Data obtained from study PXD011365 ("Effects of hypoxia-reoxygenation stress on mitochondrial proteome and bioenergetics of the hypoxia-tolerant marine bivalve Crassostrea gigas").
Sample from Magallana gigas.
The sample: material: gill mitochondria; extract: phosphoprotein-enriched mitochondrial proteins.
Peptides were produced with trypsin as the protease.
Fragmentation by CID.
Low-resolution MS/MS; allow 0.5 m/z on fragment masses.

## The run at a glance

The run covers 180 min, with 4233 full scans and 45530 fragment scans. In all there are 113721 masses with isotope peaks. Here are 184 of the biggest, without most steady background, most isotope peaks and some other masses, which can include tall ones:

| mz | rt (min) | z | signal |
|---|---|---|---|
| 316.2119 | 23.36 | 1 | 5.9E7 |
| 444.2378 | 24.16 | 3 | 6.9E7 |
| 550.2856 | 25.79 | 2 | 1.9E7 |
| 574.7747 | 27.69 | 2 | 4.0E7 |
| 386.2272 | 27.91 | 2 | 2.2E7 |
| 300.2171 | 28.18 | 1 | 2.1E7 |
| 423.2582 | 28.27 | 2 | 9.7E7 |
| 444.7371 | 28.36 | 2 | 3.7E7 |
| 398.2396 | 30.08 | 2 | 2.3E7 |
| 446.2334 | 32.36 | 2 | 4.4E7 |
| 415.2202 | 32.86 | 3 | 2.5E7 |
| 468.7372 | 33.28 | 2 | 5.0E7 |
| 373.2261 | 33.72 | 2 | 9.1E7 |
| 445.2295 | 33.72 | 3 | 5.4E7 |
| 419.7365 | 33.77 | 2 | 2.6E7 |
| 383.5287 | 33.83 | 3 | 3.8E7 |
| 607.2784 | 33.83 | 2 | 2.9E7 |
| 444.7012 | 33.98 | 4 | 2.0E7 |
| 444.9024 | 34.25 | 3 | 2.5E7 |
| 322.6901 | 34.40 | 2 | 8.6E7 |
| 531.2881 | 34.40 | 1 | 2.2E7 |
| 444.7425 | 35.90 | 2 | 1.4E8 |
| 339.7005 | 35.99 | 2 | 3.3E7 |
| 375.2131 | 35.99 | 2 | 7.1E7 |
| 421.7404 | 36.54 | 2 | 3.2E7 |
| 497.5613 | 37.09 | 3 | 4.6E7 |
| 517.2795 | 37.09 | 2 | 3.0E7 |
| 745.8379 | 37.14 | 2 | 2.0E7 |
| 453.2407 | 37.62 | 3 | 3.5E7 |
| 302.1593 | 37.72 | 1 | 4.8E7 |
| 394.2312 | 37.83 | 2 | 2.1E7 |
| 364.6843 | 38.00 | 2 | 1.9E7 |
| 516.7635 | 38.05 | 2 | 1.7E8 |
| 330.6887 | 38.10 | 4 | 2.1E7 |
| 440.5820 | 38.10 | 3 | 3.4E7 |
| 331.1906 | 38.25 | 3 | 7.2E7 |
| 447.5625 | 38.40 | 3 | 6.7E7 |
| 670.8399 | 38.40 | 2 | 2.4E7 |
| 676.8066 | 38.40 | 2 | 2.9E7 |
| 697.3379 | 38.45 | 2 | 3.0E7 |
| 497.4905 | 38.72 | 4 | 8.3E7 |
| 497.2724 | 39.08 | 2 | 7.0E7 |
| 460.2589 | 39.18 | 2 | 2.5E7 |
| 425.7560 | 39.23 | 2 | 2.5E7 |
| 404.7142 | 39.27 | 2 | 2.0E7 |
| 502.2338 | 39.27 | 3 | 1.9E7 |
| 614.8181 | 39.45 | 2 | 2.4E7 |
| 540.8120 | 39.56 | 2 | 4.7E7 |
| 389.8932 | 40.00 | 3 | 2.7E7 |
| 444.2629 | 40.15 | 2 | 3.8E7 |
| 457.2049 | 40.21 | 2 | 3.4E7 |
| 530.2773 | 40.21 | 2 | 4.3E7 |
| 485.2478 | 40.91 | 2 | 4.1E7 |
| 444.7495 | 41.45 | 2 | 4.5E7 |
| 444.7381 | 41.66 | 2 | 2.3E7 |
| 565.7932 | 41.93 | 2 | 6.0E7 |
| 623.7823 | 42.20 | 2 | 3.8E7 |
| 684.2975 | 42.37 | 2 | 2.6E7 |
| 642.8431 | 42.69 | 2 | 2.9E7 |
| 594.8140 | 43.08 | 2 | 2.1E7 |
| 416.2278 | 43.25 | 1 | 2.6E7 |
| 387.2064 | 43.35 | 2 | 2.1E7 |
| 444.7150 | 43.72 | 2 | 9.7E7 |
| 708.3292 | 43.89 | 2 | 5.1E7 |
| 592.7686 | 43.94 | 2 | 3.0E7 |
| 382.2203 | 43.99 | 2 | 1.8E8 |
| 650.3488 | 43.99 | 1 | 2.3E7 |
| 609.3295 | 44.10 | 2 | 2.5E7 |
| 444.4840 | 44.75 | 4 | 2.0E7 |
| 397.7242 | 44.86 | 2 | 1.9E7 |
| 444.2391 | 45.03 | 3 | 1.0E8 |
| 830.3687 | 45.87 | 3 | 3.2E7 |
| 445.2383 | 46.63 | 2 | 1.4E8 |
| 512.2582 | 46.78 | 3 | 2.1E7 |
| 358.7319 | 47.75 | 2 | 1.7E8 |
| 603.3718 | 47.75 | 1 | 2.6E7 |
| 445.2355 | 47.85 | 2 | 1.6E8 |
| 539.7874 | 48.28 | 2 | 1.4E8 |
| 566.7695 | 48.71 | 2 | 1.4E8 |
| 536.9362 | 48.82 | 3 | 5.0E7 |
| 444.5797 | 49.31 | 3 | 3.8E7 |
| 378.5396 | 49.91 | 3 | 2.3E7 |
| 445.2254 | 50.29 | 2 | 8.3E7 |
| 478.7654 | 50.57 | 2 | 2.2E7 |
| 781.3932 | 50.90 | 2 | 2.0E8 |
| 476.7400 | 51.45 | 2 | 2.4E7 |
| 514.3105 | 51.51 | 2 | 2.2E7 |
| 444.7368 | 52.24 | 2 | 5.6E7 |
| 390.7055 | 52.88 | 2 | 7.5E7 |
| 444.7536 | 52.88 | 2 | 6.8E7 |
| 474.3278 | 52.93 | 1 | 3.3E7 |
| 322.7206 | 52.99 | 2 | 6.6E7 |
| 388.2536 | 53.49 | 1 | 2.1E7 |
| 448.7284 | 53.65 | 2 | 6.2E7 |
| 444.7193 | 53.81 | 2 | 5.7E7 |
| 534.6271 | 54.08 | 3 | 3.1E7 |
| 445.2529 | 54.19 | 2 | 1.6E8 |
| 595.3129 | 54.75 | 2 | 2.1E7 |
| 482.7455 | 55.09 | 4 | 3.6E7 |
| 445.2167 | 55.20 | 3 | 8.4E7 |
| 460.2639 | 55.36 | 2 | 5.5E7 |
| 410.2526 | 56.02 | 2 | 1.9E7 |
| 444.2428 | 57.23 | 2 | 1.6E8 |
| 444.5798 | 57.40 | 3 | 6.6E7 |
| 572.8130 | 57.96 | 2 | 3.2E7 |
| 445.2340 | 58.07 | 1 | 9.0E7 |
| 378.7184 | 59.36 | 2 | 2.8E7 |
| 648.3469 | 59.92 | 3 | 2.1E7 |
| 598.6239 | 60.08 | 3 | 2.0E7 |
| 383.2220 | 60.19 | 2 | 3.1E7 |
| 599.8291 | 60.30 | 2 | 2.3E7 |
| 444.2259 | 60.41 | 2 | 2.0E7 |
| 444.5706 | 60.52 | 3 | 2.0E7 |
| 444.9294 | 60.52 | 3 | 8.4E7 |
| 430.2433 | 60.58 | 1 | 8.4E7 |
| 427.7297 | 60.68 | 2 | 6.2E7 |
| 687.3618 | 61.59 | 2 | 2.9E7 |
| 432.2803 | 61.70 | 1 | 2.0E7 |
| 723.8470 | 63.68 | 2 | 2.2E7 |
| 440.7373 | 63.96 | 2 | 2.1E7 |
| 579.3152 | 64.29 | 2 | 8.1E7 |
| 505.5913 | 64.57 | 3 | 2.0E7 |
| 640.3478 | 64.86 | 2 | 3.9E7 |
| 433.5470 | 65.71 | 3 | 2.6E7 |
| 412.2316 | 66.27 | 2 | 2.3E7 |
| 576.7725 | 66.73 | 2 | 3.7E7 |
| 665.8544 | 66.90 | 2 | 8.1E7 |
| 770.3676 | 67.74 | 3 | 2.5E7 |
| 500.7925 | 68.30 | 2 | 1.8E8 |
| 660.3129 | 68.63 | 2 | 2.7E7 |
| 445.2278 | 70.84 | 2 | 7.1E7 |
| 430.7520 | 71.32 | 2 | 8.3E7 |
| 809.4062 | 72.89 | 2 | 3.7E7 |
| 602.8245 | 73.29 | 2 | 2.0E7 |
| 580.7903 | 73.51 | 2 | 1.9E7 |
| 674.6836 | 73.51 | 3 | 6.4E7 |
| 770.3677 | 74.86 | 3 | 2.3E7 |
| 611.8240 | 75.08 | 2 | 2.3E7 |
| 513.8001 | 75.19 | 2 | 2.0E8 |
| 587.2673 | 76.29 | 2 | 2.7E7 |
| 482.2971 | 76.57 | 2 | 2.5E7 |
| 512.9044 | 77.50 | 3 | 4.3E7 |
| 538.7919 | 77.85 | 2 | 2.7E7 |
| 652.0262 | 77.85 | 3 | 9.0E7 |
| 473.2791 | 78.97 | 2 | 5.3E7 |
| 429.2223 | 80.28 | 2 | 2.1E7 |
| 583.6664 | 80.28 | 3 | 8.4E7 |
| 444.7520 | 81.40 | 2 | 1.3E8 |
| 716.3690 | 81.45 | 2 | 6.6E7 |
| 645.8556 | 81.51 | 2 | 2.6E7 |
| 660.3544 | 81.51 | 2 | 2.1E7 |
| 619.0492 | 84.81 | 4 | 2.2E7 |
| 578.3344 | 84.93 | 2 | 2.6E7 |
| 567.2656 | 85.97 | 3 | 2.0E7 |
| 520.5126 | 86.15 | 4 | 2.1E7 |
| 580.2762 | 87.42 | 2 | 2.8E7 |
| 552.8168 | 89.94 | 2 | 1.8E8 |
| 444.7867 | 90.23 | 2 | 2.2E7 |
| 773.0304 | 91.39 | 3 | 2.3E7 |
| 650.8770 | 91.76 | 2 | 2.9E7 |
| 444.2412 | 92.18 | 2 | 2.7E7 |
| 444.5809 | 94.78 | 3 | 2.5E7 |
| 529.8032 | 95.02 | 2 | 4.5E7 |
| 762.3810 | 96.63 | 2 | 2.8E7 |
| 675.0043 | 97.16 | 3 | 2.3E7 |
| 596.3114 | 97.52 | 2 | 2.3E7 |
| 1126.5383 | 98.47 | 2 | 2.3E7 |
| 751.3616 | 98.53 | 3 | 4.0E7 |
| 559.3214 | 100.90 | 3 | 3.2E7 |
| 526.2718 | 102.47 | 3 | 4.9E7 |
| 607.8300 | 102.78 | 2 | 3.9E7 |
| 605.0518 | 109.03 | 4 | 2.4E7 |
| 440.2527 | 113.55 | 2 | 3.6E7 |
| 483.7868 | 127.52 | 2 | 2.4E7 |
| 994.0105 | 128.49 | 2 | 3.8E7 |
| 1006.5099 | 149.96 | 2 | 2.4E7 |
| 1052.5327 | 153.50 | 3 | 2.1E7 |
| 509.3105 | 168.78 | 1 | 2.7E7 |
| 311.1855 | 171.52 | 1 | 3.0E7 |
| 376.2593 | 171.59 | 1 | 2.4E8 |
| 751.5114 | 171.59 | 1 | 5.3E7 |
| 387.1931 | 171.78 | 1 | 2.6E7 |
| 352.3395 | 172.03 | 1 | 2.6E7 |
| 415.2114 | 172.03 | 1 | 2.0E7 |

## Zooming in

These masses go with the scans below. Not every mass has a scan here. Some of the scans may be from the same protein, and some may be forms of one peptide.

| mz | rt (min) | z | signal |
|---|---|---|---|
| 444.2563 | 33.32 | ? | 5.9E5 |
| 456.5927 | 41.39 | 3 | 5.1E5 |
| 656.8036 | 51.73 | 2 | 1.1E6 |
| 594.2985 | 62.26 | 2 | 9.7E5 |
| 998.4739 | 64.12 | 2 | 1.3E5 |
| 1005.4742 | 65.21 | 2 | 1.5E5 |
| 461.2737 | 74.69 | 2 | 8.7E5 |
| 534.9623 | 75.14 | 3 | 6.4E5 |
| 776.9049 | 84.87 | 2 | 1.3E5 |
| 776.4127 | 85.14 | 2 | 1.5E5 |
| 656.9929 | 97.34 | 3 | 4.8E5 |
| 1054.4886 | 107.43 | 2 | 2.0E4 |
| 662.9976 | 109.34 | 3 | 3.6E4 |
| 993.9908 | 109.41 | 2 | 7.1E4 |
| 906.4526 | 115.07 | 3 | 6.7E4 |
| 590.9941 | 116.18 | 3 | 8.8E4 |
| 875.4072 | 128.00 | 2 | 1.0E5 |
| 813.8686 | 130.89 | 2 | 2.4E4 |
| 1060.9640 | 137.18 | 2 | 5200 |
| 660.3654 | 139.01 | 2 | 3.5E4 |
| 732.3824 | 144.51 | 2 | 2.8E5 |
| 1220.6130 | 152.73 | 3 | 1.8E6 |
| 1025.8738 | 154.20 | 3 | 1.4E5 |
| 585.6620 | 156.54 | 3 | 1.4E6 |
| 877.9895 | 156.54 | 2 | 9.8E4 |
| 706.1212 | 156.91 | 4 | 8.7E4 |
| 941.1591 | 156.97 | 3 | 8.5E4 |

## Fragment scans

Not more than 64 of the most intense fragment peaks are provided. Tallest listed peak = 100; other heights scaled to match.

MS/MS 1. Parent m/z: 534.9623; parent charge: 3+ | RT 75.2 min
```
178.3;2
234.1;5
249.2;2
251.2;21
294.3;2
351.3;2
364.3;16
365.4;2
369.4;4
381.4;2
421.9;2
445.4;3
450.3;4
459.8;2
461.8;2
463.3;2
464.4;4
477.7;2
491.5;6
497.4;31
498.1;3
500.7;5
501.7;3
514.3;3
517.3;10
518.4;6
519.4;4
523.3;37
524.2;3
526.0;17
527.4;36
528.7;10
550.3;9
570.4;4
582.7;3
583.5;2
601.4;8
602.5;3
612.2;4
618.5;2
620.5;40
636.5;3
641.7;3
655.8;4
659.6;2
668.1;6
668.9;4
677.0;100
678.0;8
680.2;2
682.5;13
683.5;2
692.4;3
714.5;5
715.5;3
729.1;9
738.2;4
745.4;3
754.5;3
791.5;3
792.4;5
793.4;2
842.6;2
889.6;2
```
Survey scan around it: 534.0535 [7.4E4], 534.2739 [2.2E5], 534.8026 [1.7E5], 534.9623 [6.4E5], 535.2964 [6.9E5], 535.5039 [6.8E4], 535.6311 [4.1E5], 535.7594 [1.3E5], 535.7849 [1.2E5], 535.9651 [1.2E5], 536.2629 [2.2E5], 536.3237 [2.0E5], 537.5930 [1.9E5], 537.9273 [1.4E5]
Marked peaks: -
Peptide: unknown

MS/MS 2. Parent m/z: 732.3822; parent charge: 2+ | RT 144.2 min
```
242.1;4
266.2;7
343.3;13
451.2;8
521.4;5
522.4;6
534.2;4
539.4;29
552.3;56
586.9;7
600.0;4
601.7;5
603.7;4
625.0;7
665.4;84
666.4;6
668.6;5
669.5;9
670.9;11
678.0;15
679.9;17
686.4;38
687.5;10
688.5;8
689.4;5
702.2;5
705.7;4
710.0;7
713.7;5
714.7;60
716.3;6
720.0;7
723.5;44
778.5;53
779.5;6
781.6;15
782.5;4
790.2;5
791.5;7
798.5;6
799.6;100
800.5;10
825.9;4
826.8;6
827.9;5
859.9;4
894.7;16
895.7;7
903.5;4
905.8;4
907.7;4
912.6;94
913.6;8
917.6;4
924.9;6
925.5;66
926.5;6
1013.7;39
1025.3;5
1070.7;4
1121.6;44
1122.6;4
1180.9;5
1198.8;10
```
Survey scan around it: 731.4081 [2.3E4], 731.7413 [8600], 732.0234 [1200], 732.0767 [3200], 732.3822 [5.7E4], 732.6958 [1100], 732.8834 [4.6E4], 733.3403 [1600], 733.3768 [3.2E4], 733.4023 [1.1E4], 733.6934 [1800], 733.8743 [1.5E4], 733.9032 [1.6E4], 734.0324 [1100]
Marked peaks: y2+ = 266.2; y4+ = 451.2; y5+ = 552.3; y6+ = 665.4; y7+ = 778.5; y8+ = 925.5; y10+ = 1121.6; b2+ = 242.1; b3+ = 343.3; b5+ = 539.4; b6+ = 686.4; b7+ = 799.6; b8+ = 912.6; b9+ = 1013.7; b10+ = 1070.7; b11+ = 1198.8; y5-H2O+ = 534.2; b5-H2O+ = 521.4; b5-NH3+ = 522.4; b6-NH3+ = 669.5; b7-H2O+ = 781.6; b8-H2O+ = 894.7; b11-H2O+ = 1180.9; p-H2O++ = 723.5; y6+ iso1 = 666.4; b6+ iso1 = 687.5; y7+ iso1 = 779.5; b7+ iso1 = 800.5; b8+ iso1 = 913.6; y8+ iso1 = 926.5; y10+ iso1 = 1122.6
Peptide: QLTPVFLLTGQC[Carbamidomethyl]S (high, 99%)

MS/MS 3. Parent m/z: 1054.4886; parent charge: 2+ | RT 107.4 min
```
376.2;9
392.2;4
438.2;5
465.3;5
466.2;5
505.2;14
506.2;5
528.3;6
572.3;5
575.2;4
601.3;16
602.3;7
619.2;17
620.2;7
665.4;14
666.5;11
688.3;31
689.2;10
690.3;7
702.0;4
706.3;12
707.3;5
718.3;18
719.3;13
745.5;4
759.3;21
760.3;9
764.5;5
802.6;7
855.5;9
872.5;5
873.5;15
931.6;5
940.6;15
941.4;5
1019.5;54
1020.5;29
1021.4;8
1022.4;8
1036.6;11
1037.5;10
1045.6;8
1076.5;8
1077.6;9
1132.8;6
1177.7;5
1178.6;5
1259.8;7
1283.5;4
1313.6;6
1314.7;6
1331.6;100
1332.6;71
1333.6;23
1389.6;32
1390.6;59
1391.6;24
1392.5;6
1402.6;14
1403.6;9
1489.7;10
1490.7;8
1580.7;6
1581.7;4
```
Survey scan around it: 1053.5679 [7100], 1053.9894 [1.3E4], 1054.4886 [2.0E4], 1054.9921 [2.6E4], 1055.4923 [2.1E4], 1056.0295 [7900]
Marked peaks: y4+ = 528.3; y5+ = 665.4; y6+ = 764.5; y9+ = 1019.5; y12+ = 1331.6; y13+ = 1402.6; y13++ = 702.0; y14+ = 1489.7; y14++ = 745.5; y15++ = 802.6; y17++ = 940.6; b3+ = 376.2; b4+ = 505.2; b5+ = 619.2; b6+ = 706.3; b15+ = 1580.7; y12-H2O+ = 1313.6; y17-H2O++ = 931.6; b5-H2O+ = 601.3; b6-H2O+ = 688.3; b7-H2O+ = 759.3; p-H2O++ = 1045.6; b4+ iso1 = 506.2; b5+ iso1 = 620.2; b6+ iso1 = 707.3; y9+ iso1 = 1020.5; y12+ iso1 = 1332.6; y13+ iso1 = 1403.6; y14+ iso1 = 1490.7; b15+ iso1 = 1581.7
Peptide: [Acetyl]-ADFENSAPSQPSAVHSFFK (high, 99%)

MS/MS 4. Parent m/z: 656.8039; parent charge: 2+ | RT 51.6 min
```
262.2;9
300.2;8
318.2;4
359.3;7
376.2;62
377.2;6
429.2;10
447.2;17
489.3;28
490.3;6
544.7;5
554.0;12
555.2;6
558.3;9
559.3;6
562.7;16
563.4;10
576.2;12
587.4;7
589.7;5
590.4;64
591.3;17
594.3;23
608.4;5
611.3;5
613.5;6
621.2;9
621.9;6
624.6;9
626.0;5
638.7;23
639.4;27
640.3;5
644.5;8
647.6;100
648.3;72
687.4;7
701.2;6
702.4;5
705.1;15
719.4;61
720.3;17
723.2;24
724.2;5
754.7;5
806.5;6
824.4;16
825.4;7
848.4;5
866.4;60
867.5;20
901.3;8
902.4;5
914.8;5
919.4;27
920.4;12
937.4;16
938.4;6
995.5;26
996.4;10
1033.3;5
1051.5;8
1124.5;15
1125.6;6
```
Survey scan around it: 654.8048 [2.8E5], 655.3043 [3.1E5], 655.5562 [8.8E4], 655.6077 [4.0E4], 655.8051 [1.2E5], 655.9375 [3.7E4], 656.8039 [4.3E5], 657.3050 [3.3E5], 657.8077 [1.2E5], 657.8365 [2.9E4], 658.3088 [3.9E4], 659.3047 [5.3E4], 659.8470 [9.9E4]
Marked peaks: y2+ = 262.2; y3+ = 376.2; y4+ = 489.3; y5+ = 590.4; y6+ = 719.4; y7+ = 866.4; y8+ = 995.5; y9+ = 1124.5; y9++ = 562.7; y10++ = 613.5; b3+ = 318.2; b4+ = 447.2; b5+ = 594.3; b6+ = 723.2; b7+ = 824.4; b8+ = 937.4; b9+ = 1051.5; y7-H2O+ = 848.4; b3-H2O+ = 300.2; b4-H2O+ = 429.2; b5-H2O+ = 576.2; b7-H2O+ = 806.5; b8-H2O+ = 919.4; p-H2O++ = 647.6; y3+ iso1 = 377.2; y4+ iso1 = 490.3; y5+ iso1 = 591.3; y6+ iso1 = 720.3; b6+ iso1 = 724.2; b7+ iso1 = 825.4; y7+ iso1 = 867.5; b8-H2O+ iso1 = 920.4; b8+ iso1 = 938.4; y8+ iso1 = 996.4; y9+ iso1 = 1125.6
Peptide: STEEFETINSR (high, 99%)

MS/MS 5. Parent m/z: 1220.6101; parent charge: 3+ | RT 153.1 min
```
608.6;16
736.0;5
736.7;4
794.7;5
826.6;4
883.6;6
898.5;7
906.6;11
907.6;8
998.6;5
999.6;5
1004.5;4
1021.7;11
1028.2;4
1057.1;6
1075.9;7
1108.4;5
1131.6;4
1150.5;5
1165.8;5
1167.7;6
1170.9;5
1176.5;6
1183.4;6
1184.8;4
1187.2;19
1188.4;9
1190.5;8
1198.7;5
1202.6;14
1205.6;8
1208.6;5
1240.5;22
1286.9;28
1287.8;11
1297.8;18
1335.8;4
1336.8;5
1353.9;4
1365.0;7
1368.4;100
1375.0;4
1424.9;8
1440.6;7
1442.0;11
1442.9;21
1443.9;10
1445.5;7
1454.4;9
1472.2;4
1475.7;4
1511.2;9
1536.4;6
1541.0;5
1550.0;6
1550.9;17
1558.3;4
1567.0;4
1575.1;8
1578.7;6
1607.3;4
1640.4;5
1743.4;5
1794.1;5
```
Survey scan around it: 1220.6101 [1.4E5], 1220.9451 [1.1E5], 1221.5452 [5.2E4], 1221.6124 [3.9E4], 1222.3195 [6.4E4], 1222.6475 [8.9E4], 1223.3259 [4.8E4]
Marked peaks: -
Peptide: unassigned

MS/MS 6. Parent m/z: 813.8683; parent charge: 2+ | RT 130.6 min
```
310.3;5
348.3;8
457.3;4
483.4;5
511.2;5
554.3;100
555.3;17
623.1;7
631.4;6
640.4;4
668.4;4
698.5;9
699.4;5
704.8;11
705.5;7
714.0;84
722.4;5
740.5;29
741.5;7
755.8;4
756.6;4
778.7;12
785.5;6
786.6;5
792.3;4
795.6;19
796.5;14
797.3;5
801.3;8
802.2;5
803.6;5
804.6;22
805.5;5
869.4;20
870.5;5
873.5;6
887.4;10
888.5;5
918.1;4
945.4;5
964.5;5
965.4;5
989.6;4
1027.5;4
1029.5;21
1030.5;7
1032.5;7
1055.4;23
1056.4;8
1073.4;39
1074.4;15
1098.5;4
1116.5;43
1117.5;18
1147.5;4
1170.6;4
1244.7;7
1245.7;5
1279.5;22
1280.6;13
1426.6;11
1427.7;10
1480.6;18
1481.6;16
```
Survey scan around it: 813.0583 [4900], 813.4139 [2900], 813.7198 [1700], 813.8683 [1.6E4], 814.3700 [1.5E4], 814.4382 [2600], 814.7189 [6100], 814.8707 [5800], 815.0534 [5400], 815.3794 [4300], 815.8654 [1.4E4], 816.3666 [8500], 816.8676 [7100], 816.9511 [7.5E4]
Marked peaks: y2+ = 310.3; y3+ = 457.3; y4+ = 554.3; y5+ = 740.5; y7+ = 1029.5; y8+ = 1116.5; y9+ = 1279.5; y9++ = 640.4; y10+ = 1426.6; y10++ = 714.0; b3+ = 348.3; b4+ = 511.2; b7+ = 887.4; b8+ = 1073.4; b9+ = 1170.6; b11+ = 1480.6; y5-H2O+ = 722.4; y8-H2O+ = 1098.5; y10-H2O++ = 704.8; b8-H2O+ = 1055.4; a4+ = 483.4; y6+ or b7-H2O+ = 869.4; y4+ iso1 = 555.3; y5+ iso1 = 741.5; b7+ iso1 = 888.5; y7+ iso1 = 1030.5; b8-H2O+ iso1 = 1056.4; b8+ iso1 = 1074.4; y8+ iso1 = 1117.5; y9+ iso1 = 1280.6; y10+ iso1 = 1427.7; b11+ iso1 = 1481.6
Peptide: SIFYSC[Carbamidomethyl]EWPFYK (high, 99%)

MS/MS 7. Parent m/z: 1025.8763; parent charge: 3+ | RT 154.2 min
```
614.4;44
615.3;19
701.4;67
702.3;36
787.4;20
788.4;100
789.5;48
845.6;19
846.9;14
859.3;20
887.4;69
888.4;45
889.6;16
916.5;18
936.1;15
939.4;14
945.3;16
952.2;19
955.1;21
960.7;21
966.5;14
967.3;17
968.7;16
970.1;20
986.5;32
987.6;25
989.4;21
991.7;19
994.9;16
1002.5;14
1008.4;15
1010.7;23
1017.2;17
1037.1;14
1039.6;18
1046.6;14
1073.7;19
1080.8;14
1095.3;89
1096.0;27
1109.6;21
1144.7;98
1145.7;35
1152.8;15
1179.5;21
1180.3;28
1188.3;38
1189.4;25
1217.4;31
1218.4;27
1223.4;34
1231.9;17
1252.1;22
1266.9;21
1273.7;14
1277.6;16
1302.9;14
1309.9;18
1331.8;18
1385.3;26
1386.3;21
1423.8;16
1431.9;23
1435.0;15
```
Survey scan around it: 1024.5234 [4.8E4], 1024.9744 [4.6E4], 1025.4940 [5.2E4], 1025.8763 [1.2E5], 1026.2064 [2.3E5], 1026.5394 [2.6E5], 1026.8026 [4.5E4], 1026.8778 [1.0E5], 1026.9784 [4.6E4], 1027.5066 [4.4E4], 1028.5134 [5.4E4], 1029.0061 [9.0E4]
Marked peaks: y5+ = 614.4; y6+ = 701.4; y7+ = 788.4; y8+ = 887.4; y9+ = 986.5; y12+ = 1273.7; y18++ = 960.7; y19++ = 1017.2; y20++ = 1073.7; y22++ = 1152.8; y23++ = 1217.4; y24++ = 1266.9; b8+ = 859.3; b16++ = 845.6; b18++ = 966.5; b21++ = 1095.3; b23++ = 1188.3; b24++ = 1231.9; y10-H2O+ = 1039.6; y11+ or b22++ = 1144.7; y5+ iso1 = 615.3; y6+ iso1 = 702.3; y7+ iso1 = 789.5; y8+ iso1 = 888.4; y9+ iso1 = 987.6
Peptide: IGPFEVESALIEHPAVLESAVVSSPDQVR (fairly high, 90%)

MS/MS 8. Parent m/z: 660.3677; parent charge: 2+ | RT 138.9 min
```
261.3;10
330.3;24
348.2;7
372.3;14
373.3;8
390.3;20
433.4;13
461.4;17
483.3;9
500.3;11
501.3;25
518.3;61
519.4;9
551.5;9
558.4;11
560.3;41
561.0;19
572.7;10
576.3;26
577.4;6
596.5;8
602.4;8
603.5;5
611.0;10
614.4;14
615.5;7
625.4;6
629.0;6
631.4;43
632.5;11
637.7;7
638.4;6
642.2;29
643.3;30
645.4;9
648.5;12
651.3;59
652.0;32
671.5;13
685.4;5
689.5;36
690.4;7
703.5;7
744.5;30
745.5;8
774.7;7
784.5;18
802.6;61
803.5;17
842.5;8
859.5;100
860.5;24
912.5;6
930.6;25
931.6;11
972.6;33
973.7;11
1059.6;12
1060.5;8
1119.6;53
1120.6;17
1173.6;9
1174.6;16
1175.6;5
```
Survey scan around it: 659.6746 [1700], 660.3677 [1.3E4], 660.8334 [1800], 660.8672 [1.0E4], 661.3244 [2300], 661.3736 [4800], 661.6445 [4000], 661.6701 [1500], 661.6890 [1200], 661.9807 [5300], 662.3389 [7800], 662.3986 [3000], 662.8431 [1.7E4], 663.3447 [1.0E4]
Marked peaks: y2+ = 261.3; y3+ = 390.3; y4+ = 518.3; y5+ = 631.4; y6+ = 744.5; y7+ = 859.5; y8+ = 972.6; y9+ = 1119.6; y9++ = 560.3; y10++ = 611.0; b3+ = 348.2; b4+ = 461.4; b5+ = 576.3; b6+ = 689.5; b7+ = 802.6; b8+ = 930.6; b9+ = 1059.6; b10+ = 1173.6; y4-H2O+ = 500.3; y4-NH3+ = 501.3; y5-NH3+ = 614.4; y7-NH3+ = 842.5; y9-H2O++ = 551.5; b3-H2O+ = 330.3; b5-H2O+ = 558.4; b6-H2O+ = 671.5; b7-H2O+ = 784.5; b8-H2O+ = 912.5; a4+ = 433.4; p-H2O++ = 651.3; y4+ iso1 = 519.4; b5+ iso1 = 577.4; y5-NH3+ iso1 = 615.5; y5+ iso1 = 632.5; b6+ iso1 = 690.4; y6+ iso1 = 745.5; b7+ iso1 = 803.5; y7+ iso1 = 860.5; b8+ iso1 = 931.6; y8+ iso1 = 973.7; b9+ iso1 = 1060.5; y9+ iso1 = 1120.6
Peptide: VTFLDLIQENK (fairly high, 90%)

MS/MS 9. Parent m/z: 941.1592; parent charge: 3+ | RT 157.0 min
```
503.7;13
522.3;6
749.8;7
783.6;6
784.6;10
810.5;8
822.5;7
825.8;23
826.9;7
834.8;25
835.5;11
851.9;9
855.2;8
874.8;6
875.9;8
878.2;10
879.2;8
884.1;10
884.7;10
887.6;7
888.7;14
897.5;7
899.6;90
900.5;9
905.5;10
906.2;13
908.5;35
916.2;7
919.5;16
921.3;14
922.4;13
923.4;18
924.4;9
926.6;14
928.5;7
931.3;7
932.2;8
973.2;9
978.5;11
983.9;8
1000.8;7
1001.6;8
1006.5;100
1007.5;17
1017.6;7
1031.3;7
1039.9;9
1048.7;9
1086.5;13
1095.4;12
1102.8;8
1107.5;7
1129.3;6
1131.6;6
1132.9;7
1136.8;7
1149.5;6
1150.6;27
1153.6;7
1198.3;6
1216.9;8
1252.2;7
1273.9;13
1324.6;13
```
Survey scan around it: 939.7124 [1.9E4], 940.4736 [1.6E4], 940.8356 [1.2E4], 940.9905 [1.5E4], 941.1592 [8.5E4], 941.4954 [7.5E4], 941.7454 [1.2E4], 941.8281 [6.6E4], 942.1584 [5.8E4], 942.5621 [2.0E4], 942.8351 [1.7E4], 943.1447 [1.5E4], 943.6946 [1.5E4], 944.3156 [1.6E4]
Marked peaks: y4+ = 522.3; y7+ = 822.5; y9+ = 1006.5; y9++ = 503.7; y10+ = 1153.6; y18++ = 1048.7; y23+++ = 884.7; b12+ = 1324.6; b14++ = 784.6; b15++ = 834.8; b16++ = 908.5; b18++ = 1000.8; b21++ = 1150.6; b23++ = 1273.9; b16-H2O++ = 899.6; y9+ iso1 = 1007.5
Peptide: VAELEAIVEKEIQDTFPSSNVFVTR (fairly high, 90%)

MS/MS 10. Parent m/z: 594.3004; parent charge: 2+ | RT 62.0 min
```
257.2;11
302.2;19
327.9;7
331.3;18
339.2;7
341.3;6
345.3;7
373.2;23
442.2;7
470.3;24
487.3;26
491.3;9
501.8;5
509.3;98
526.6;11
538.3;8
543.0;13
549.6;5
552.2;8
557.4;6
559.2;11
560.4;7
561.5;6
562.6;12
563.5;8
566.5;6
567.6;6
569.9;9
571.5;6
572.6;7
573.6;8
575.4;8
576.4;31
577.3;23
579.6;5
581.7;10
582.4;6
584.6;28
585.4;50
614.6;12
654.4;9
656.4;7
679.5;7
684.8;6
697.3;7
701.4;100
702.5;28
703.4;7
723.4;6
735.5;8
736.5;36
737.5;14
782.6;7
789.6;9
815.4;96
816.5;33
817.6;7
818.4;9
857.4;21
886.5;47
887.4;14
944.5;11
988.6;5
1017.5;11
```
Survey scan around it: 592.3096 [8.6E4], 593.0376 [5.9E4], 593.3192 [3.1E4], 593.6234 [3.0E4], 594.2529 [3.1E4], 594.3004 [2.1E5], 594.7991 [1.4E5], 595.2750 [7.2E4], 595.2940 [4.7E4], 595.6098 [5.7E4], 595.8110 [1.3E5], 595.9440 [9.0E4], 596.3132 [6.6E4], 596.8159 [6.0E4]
Marked peaks: y3+ = 331.3; y4+ = 491.3; y6+ = 701.4; y7+ = 815.4; y8+ = 886.5; y9+ = 1017.5; y9++ = 509.3; b3+ = 302.2; b4+ = 373.2; b5+ = 487.3; b7+ = 697.3; b8+ = 857.4; b9+ = 944.5; b5-NH3+ = 470.3; b7-H2O+ = 679.5; a4+ = 345.3; p-H2O++ = 585.4; y6+ iso1 = 702.5; y7+ iso1 = 816.5; y8+ iso1 = 887.4
Peptide: GLMANPIC[Carbamidomethyl]SPK (high, 99%)

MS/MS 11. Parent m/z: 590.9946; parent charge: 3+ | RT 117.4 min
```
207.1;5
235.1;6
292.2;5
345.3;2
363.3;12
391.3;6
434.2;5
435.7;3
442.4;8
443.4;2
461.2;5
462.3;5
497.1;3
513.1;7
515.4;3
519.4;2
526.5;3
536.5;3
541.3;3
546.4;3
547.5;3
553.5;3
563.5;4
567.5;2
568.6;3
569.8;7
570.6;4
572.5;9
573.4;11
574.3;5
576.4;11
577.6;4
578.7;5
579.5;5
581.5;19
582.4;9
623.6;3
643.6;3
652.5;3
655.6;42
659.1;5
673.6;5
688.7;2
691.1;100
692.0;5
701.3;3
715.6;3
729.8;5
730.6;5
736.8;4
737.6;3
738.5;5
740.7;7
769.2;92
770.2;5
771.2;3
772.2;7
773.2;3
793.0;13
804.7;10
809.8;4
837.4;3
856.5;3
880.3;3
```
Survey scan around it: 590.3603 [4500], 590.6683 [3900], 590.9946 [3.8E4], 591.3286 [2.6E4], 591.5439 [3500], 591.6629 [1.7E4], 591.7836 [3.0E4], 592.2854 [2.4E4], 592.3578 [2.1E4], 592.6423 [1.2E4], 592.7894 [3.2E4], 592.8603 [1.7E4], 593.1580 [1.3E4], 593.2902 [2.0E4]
Marked peaks: y3+ = 345.3; y5+ = 515.4; y6+ = 652.5; y12++ = 655.6; y13++ = 691.1; y15++ = 769.2; y16++ = 804.7; b2+ = 235.1; b3+ = 292.2; b4+ = 391.3; b5+ = 462.3; b6+ = 519.4; a2+ = 207.1; a4+ = 363.3
Peptide: YAGVAGM[Oxidation]INILHGLGLR (high, 99%)

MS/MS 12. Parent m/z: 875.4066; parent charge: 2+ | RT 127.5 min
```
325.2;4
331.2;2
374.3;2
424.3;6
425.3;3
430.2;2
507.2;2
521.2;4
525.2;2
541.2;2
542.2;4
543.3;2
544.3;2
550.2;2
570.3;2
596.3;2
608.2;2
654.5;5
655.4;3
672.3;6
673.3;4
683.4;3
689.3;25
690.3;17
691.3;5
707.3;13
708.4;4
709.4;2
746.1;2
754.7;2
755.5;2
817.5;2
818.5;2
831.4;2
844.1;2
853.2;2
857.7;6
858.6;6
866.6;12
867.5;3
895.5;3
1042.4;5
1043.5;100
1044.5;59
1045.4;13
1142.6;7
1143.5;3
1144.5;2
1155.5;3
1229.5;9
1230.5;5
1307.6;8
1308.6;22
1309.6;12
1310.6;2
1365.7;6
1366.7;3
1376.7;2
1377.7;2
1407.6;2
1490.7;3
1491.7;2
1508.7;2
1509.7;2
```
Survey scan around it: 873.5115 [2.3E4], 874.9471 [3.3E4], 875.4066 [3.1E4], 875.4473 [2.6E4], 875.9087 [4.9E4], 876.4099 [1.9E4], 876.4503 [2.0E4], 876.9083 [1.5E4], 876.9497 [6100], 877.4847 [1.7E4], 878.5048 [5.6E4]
Marked peaks: y5+ = 654.5; y6+ = 817.5; y8+ = 1043.5; y9+ = 1142.6; y10+ = 1229.5; y11+ = 1376.7; y12+ = 1490.7; b3+ = 374.3; b4+ = 521.2; b5+ = 608.2; b6+ = 707.3; b6-H2O+ = 689.3; p-H2O++ = 866.6; y5+ iso1 = 655.4; b6+ iso1 = 708.4; y8+ iso1 = 1044.5; y9+ iso1 = 1143.5; y10+ iso1 = 1230.5; y11+ iso1 = 1377.7; y12+ iso1 = 1491.7
Peptide: MQNFSVPEYFNFAR (high, 99%)

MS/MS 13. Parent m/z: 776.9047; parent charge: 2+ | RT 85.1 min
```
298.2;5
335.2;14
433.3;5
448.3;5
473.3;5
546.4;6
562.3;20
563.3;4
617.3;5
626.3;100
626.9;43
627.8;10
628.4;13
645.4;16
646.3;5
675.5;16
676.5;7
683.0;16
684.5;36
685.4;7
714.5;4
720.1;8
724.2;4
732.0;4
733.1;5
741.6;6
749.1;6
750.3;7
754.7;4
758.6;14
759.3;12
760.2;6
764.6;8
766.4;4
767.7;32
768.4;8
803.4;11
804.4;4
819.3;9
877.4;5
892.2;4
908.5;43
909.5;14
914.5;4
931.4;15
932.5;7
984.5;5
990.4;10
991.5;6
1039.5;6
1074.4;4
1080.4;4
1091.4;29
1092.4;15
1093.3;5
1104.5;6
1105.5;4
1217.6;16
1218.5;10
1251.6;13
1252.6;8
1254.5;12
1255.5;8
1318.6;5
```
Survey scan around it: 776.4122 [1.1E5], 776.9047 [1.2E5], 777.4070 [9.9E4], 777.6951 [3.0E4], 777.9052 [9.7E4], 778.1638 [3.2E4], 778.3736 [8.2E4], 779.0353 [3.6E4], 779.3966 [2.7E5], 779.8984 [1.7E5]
Marked peaks: y3+ = 335.2; y4+ = 448.3; y5+ = 562.3; y6+ = 675.5; y7+ = 803.4; y10++ = 628.4; y11++ = 684.5; b3+ = 298.2; b6+ = 750.3; y8-H2O+ = 914.5; y9-H2O+ = 1074.4; a4+ = 433.3; p-H2O++ = 767.7; y5+ iso1 = 563.3; y6+ iso1 = 676.5; y7+ iso1 = 804.4
Peptide: IALYC[Carbamidomethyl]Q[Deamidated]QLNITSK (low, 40%); else IALYC[Carbamidomethyl]QQLN[Deamidated]ITSK (very low, 30%); else IALYC[Carbamidomethyl]QQLNITSK isolated at M+1 (very low, 15%); else IALYC[Carbamidomethyl]QQ[Deamidated]LNITSK (very low, 5%)

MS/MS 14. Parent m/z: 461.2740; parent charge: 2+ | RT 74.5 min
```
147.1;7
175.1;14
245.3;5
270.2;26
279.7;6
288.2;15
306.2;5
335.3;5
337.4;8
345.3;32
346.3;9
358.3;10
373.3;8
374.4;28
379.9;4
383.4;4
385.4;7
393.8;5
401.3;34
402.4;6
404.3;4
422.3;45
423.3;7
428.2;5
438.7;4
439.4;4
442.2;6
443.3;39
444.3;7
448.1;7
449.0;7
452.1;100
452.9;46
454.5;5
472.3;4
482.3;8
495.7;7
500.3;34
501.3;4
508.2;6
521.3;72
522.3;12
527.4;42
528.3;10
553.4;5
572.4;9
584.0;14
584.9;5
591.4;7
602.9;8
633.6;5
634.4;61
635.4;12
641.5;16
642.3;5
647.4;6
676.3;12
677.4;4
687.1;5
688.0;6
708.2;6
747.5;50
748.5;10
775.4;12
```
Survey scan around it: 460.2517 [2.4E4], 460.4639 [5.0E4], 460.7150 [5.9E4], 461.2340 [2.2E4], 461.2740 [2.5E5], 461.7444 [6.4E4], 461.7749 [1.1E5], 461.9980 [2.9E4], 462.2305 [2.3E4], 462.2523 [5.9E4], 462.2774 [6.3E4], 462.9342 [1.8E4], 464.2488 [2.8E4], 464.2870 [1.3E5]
Marked peaks: y3+ = 422.3; y4+ = 521.3; y5+ = 634.4; y6+ = 747.5; y6++ = 374.4; b2+ = 175.1; b3+ = 288.2; b4+ = 401.3; b5+ = 500.3; b6+ = 647.4; b7+ = 775.4; b3-H2O+ = 270.2; b5-H2O+ = 482.3; a4+ = 373.3; a5+ = 472.3; p-H2O++ = 452.1; b4+ iso1 = 402.4; y3+ iso1 = 423.3; b5+ iso1 = 501.3; y4+ iso1 = 522.3; y5+ iso1 = 635.4; y6+ iso1 = 748.5
Peptide: SSLLVFQK (high, 99%)

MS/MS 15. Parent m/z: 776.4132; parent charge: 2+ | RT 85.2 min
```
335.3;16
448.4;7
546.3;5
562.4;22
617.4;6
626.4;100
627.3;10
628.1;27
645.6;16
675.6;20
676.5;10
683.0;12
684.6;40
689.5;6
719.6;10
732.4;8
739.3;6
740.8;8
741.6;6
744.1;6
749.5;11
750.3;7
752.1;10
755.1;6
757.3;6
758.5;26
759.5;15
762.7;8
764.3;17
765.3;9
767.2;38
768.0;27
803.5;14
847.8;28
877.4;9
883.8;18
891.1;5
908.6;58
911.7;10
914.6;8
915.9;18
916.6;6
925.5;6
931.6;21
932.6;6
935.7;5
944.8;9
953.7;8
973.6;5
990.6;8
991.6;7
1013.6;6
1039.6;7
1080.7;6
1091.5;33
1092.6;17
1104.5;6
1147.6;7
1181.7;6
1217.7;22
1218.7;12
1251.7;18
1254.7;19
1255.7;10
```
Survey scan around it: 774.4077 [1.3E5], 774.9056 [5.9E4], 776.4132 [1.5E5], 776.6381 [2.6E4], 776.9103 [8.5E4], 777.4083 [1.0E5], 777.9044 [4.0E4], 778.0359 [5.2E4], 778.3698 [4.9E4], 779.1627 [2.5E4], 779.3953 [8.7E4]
Marked peaks: y3+ = 335.3; y4+ = 448.4; y5+ = 562.4; y7+ = 803.5; y8+ = 931.6; y9+ = 1091.5; y9++ = 546.3; y10+ = 1254.7; y10++ = 628.1; y11++ = 684.6; b6+ = 749.5; b7+ = 877.4; b8+ = 990.6; b9+ = 1104.5; b10+ = 1217.7; y8-NH3+ = 914.6; b6-NH3+ = 732.4; b8-NH3+ = 973.6; y6+ or y11-H2O++ = 675.6; p-H2O++ = 767.2; b6+ iso1 = 750.3; y8+ iso1 = 932.6; y9+ iso1 = 1092.6; b10+ iso1 = 1218.7; y10+ iso1 = 1255.7
Peptide: IALYC[Carbamidomethyl]QQLNITSK (high, 99%)

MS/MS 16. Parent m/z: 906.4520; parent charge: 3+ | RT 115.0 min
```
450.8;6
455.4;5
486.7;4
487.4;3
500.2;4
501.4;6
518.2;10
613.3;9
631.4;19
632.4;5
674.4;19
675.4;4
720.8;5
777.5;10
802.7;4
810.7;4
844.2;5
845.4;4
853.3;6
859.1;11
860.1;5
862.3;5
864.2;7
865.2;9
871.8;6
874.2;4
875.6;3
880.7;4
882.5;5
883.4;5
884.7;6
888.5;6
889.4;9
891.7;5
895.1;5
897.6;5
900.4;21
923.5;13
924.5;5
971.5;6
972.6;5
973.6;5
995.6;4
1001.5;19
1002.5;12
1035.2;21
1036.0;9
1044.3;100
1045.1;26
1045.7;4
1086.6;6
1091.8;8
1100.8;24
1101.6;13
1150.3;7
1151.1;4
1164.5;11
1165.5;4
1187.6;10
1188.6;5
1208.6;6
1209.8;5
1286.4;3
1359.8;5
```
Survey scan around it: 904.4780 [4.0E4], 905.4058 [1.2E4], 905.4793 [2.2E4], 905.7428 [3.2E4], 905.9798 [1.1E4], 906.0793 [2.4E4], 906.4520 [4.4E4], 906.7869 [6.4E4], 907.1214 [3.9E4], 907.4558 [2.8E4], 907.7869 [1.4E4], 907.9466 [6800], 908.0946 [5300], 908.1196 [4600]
Marked peaks: -
Peptide: no confident match

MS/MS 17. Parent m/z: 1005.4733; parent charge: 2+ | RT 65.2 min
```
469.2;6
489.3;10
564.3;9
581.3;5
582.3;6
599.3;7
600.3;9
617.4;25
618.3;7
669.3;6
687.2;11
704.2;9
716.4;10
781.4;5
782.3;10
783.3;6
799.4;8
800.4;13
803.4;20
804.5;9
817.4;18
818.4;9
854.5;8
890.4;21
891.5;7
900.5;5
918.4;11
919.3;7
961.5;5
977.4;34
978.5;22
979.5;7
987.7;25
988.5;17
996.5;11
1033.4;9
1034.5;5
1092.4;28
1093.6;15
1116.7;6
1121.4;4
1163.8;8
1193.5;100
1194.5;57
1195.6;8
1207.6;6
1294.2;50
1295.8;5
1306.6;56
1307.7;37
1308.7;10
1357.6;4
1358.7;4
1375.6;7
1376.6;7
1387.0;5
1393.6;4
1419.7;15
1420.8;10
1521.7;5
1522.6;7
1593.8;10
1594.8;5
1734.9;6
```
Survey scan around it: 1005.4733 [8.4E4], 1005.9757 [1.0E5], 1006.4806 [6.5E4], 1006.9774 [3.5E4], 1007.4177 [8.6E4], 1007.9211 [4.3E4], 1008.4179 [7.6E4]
Marked peaks: y4+ = 489.3; y5+ = 617.4; y6+ = 716.4; y7+ = 803.4; y8+ = 890.4; y9+ = 977.4; y10+ = 1092.4; y11+ = 1193.5; y12+ = 1306.6; y13+ = 1419.7; y14+ = 1593.8; y15++ = 854.5; b7+ = 704.2; b8+ = 817.4; b9+ = 918.4; b10+ = 1033.4; b12+ = 1207.6; b14+ = 1393.6; b15+ = 1521.7; b17+ = 1734.9; y5-H2O+ = 599.3; y5-NH3+ = 600.3; b7-NH3+ = 687.2; b8-H2O+ = 799.4; b8-NH3+ = 800.4; b9-H2O+ = 900.5; b14-H2O+ = 1375.6; b14-NH3+ = 1376.6; p-H2O++ = 996.5; y5+ iso1 = 618.3; y7+ iso1 = 804.5; b8+ iso1 = 818.4; y8+ iso1 = 891.5; b9+ iso1 = 919.3; y9+ iso1 = 978.5; b10+ iso1 = 1034.5; y10+ iso1 = 1093.6; y11+ iso1 = 1194.5; y12+ iso1 = 1307.7; y13+ iso1 = 1420.8; y14+ iso1 = 1594.8
Peptide: SSGANC[Propionamide]IITDSSSVQNVEK (medium, 70%)

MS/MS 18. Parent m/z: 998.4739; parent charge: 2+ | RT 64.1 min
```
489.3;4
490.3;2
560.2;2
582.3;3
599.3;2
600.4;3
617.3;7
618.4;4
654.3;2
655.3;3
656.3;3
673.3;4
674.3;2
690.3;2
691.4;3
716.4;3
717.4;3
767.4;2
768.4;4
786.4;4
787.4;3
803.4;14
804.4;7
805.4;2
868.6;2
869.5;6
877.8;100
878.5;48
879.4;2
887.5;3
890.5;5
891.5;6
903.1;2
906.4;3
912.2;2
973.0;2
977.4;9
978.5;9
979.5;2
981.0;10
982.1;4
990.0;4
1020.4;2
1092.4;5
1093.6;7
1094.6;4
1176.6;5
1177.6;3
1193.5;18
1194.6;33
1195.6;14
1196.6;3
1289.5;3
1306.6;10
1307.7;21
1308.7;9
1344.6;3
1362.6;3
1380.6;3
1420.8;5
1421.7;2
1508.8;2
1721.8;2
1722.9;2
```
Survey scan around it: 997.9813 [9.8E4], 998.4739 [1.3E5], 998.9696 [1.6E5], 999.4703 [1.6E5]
Marked peaks: y4+ = 489.3; y5+ = 617.3; y6+ = 716.4; y8+ = 890.5; y9+ = 977.4; y10+ = 1092.4; y12+ = 1306.6; b7+ = 690.3; y5-H2O+ = 599.3; y12-NH3+ = 1289.5; b6-NH3+ = 560.2; b7-NH3+ = 673.3; b9-NH3+ = 887.5; b14-NH3+ = 1362.6; y7+ or b8+ = 803.4; y11+ or b12+ = 1193.5; y5+ iso1 = 618.4; b7-NH3+ iso1 = 674.3
Peptide: SSGANC[Carbamidomethyl]IITDSSSVQNVEK (fairly high, 90%)

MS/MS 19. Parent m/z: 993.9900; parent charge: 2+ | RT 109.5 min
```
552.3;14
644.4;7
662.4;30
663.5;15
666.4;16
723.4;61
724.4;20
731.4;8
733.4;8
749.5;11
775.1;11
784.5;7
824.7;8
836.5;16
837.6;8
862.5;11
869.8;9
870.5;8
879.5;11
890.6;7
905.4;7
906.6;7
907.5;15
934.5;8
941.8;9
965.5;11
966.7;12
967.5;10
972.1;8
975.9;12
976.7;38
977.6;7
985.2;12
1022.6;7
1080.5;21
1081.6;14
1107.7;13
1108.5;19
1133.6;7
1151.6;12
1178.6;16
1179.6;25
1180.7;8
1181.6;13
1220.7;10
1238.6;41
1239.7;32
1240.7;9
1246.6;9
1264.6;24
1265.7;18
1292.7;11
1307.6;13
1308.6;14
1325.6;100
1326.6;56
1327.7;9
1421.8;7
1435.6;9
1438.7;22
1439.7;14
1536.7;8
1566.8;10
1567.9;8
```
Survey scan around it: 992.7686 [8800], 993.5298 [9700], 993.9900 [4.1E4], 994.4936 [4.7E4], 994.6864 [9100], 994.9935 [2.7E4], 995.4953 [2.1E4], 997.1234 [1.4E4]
Marked peaks: y4+ = 552.3; y5+ = 666.4; y6+ = 723.4; y7+ = 836.5; y8+ = 965.5; y9+ = 1080.5; y10+ = 1181.6; y11+ = 1238.6; y12+ = 1325.6; y13+ = 1438.7; y14+ = 1566.8; b6+ = 662.4; b7+ = 749.5; b9+ = 907.5; b10+ = 1022.6; b11+ = 1151.6; b12+ = 1264.6; b14+ = 1435.6; b15+ = 1536.7; y12-H2O+ = 1307.6; y12-NH3+ = 1308.6; y13-NH3+ = 1421.8; b6-H2O+ = 644.4; b7-H2O+ = 731.4; b9-NH3+ = 890.6; b11-H2O+ = 1133.6; b12-H2O+ = 1246.6; p-H2O++ = 985.2; y6+ iso1 = 724.4; y7+ iso1 = 837.6; y9+ iso1 = 1081.6; y11+ iso1 = 1239.7; b12+ iso1 = 1265.7; y12+ iso1 = 1326.6; y13+ iso1 = 1439.7; y14+ iso1 = 1567.9
Peptide: SSFVQISGTDELGNTYLR (high, 99%)

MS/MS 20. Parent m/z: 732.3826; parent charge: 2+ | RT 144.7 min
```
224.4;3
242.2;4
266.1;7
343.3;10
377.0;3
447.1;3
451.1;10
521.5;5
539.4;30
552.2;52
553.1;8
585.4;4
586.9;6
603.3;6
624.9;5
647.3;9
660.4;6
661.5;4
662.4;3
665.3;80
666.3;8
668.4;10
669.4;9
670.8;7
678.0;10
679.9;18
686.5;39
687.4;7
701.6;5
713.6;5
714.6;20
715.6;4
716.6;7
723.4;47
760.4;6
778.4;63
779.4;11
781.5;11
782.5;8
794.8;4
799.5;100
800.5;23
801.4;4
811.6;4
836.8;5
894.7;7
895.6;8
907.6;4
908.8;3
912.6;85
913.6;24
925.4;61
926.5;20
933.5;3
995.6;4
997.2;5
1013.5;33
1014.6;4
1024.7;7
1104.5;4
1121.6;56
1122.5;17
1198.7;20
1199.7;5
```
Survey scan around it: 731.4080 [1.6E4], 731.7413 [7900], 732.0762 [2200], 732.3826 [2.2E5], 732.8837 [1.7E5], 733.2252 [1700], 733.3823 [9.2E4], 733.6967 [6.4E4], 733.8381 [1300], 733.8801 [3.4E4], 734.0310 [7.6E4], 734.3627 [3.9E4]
Same precursor as scan 2. Shared peaks include scan 2's b11+, y2+, y4+, y5+, y6+, y7+, y8+ and y10+.
Marked peaks: y2+ = 266.1; y4+ = 451.1; y5+ = 552.2; y6+ = 665.3; y7+ = 778.4; y8+ = 925.4; y9+ = 1024.7; y10+ = 1121.6; b2+ = 242.2; b3+ = 343.3; b5+ = 539.4; b6+ = 686.5; b7+ = 799.5; b8+ = 912.6; b9+ = 1013.5; b11+ = 1198.7; y6-H2O+ = 647.3; y7-H2O+ = 760.4; y10-NH3+ = 1104.5; b6-H2O+ = 668.4; b7-H2O+ = 781.5; b8-H2O+ = 894.7; b8-NH3+ = 895.6; b9-H2O+ = 995.6; p-H2O++ = 723.4; y5+ iso1 = 553.1; y6+ iso1 = 666.3; b6+ iso1 = 687.4; y7+ iso1 = 779.4; b7+ iso1 = 800.5; b8+ iso1 = 913.6; y8+ iso1 = 926.5; b9+ iso1 = 1014.6; y10+ iso1 = 1122.5; b11+ iso1 = 1199.7
Peptide: QLTPVFLLTGQC[Carbamidomethyl]S (high, 99%)

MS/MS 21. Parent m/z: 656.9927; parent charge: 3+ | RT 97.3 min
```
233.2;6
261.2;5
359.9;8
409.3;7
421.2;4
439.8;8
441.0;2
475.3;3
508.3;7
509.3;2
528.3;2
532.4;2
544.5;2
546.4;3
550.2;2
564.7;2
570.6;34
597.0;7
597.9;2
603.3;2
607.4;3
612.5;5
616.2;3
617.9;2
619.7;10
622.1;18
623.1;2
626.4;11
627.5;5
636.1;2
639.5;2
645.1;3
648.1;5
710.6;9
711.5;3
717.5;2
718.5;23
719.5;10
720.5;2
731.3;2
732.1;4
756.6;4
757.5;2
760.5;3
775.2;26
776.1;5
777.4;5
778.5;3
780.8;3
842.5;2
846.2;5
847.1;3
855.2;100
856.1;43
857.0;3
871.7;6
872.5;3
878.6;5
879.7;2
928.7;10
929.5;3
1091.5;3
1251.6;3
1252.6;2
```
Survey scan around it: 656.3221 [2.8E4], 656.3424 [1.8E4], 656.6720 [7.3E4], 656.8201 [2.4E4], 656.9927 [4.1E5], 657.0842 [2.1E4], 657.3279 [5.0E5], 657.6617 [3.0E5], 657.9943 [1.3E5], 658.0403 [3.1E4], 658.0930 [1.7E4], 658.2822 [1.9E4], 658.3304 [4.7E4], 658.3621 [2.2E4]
Marked peaks: y3+ = 409.3; y4+ = 508.3; y6+ = 718.5; y6++ = 359.9; y7+ = 878.6; y7++ = 439.8; y10++ = 597.0; y12++ = 710.6; y13++ = 775.2; y14++ = 855.2; y14+++ = 570.6; y15++ = 928.7; y15+++ = 619.7; b2+ = 261.2; b3+ = 421.2; b9+ = 1091.5; b9++ = 546.4; b10+ = 1251.6; b10++ = 626.4; b6-NH3+ = 760.5; a2+ = 233.2; y4+ iso1 = 509.3; y6+ iso1 = 719.5; y7+ iso1 = 879.7; b10+ iso1 = 1252.6
Peptide: LFC[Carbamidomethyl]ENIKGEC[Carbamidomethyl]PLVSFR (high, 99%)

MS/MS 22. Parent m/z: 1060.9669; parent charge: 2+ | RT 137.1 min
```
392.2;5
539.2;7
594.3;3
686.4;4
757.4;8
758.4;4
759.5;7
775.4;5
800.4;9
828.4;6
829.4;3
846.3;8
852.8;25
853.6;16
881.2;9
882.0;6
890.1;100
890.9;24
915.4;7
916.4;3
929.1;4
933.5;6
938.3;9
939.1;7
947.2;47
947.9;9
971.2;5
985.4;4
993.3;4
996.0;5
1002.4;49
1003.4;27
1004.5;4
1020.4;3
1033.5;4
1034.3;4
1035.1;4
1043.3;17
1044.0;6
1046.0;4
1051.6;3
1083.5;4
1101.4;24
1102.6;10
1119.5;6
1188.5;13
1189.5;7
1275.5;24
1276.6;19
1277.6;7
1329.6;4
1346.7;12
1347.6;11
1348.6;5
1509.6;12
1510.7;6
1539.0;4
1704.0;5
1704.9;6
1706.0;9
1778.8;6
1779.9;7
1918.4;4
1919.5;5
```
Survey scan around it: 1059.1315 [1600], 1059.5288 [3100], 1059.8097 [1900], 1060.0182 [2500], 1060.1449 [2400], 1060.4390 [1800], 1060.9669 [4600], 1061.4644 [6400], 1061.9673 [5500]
Marked peaks: y4+ = 392.2; y5+ = 539.2; y6+ = 686.4; y7+ = 800.4; y9+ = 1002.4; y10+ = 1101.4; y11+ = 1188.5; y12+ = 1275.5; y13+ = 1346.7; y14+ = 1509.6; y17+ = 1778.8; y17++ = 890.1; y18++ = 947.2; b7+ = 775.4; b8+ = 846.3; b9+ = 933.5; b10+ = 1020.4; b11+ = 1119.5; y9-NH3+ = 985.4; y10-H2O+ = 1083.5; y13-NH3+ = 1329.6; b6-H2O+ = 594.3; b7-H2O+ = 757.4; b8-H2O+ = 828.4; b7-H2O+ iso1 = 758.4; y9+ iso1 = 1003.4; y10+ iso1 = 1102.6; y12+ iso1 = 1276.6; y13+ iso1 = 1347.6; y14+ iso1 = 1510.7; y17+ iso1 = 1779.9
Peptide: EVNPGDYASSVSDNFFGMGK (high, 99%)

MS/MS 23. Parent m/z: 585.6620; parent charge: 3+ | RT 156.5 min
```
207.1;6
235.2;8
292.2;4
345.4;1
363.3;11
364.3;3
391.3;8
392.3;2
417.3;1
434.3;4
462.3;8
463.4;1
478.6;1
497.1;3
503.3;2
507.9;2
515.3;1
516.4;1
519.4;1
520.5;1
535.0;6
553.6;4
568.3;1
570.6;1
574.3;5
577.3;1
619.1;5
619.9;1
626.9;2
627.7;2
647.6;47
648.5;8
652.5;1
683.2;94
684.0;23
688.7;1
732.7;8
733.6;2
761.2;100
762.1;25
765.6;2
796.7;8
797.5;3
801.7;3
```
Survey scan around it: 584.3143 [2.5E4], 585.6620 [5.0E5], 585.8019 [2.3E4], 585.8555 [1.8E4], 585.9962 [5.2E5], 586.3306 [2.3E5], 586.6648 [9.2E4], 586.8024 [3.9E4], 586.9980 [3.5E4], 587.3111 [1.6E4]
Relative to scan 11, this peptide measures about 16.00 Da lighter. Recurring here: that scan's b2+, b3+, b4+ and b5+. Shifted by that mass, divided by the ion's charge: scan 11's y12++ to 647.6, y13++ to 683.2, y15++ to 761.2, y16++ to 796.7.
Marked peaks: y9++ = 497.1; y10++ = 553.6; y11++ = 619.1; y12++ = 647.6; y13++ = 683.2; y14++ = 732.7; y15++ = 761.2; y15+++ = 507.9; y16++ = 796.7; b2+ = 235.2; b3+ = 292.2; b4+ = 391.3; b5+ = 462.3; a2+ = 207.1; a4+ = 363.3; a5+ = 434.3; b4+ iso1 = 392.3; b5+ iso1 = 463.4
Peptide: YAGVAGMINILHGLGLR (high, 99%)

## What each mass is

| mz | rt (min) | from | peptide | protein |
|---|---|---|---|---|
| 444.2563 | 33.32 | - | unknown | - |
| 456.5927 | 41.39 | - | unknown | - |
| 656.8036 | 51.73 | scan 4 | STEEFETINSR | medium-chain acyl-CoA ligase (A0A8W8JF63) |
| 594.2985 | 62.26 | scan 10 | GLMANPIC[Carbamidomethyl]SPK | prostaglandin-endoperoxide synthase (A0A8W8KXE9) |
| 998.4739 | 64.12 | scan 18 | SSGANC[Carbamidomethyl]IITDSSSVQNVEK | medium-chain acyl-CoA ligase (A0A8W8JF63) |
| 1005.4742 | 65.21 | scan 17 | SSGANC[Propionamide]IITDSSSVQNVEK (uncertain) | medium-chain acyl-CoA ligase (A0A8W8JF63), if the peptide is right |
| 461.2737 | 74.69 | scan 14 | SSLLVFQK | Protein G7c (K1PK36) |
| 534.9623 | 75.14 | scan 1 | unknown | - |
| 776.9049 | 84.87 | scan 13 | IALYC[Carbamidomethyl]Q[Deamidated]QLNITSK (modification uncertain) | Catenin alpha-2 (K1QV87) |
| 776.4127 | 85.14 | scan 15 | IALYC[Carbamidomethyl]QQLNITSK | Catenin alpha-2 (K1QV87) |
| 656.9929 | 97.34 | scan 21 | LFC[Carbamidomethyl]ENIKGEC[Carbamidomethyl]PLVSFR | prostaglandin-endoperoxide synthase (A0A8W8KXE9) |
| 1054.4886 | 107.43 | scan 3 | [Acetyl]-ADFENSAPSQPSAVHSFFK | Uncharacterized protein (A0A8W8KDA5) |
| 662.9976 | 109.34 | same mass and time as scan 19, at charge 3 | SSFVQISGTDELGNTYLR | Protein G7c (K1PK36) |
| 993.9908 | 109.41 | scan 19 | SSFVQISGTDELGNTYLR | Protein G7c (K1PK36) |
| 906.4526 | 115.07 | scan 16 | unknown | - |
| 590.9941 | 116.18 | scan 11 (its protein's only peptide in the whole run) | YAGVAGM[Oxidation]INILHGLGLR | Saccharopine dehydrogenase (NAD(+), L-glutamate-forming) (A0A8W8LL21) (rests on one peptide) |
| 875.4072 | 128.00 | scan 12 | MQNFSVPEYFNFAR | medium-chain acyl-CoA ligase (A0A8W8JF63) |
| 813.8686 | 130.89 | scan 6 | SIFYSC[Carbamidomethyl]EWPFYK | Alpha-galactosidase (A0A8W8JIN1) |
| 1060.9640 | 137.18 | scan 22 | EVNPGDYASSVSDNFFGMGK | a variant or close relative of C-Jun-amino-terminal kinase-interacting protein 4 (A0A8W8LCX3) |
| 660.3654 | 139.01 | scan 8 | VTFLDLIQENK | Pyridine nucleotide-disulfide oxidoreductase domain-containing protein 2 (A0A8W8IF88) |
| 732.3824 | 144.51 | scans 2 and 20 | QLTPVFLLTGQC[Carbamidomethyl]S | Protein G7c (K1PK36) |
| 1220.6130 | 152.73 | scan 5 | unknown | - |
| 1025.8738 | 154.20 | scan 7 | IGPFEVESALIEHPAVLESAVVSSPDQVR | medium-chain acyl-CoA ligase (A0A8W8JF63) |
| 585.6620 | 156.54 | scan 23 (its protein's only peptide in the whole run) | YAGVAGMINILHGLGLR | Saccharopine dehydrogenase (NAD(+), L-glutamate-forming) (A0A8W8LL21) (rests on one peptide) |
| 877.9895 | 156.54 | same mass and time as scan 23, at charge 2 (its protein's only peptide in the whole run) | YAGVAGMINILHGLGLR | Saccharopine dehydrogenase (NAD(+), L-glutamate-forming) (A0A8W8LL21) (rests on one peptide) |
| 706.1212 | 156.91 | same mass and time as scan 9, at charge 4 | VAELEAIVEKEIQDTFPSSNVFVTR | Protein G7c (K1PK36) |
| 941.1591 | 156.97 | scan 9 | VAELEAIVEKEIQDTFPSSNVFVTR | Protein G7c (K1PK36) |

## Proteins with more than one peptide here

- Scans 2, 9, 14, 19 and 20: 4 peptides of Protein G7c (CGI_10009101, K1PK36, Magallana gigas). These scans cover residues 388-400, 434-441, 455-479 and 647-664 of its 943 residues.
- Scans 4, 7, 12 and 18: 4 peptides of medium-chain acyl-CoA ligase (A0A8W8JF63, Magallana gigas). These scans cover residues 79-92, 194-212, 246-256 and 521-549 of its 619 residues. Scan 17 may belong here too.
- Scans 10 and 21: 2 peptides of prostaglandin-endoperoxide synthase (A0A8W8KXE9, Magallana gigas). These scans cover residues 519-529 and 553-568 of its 587 residues.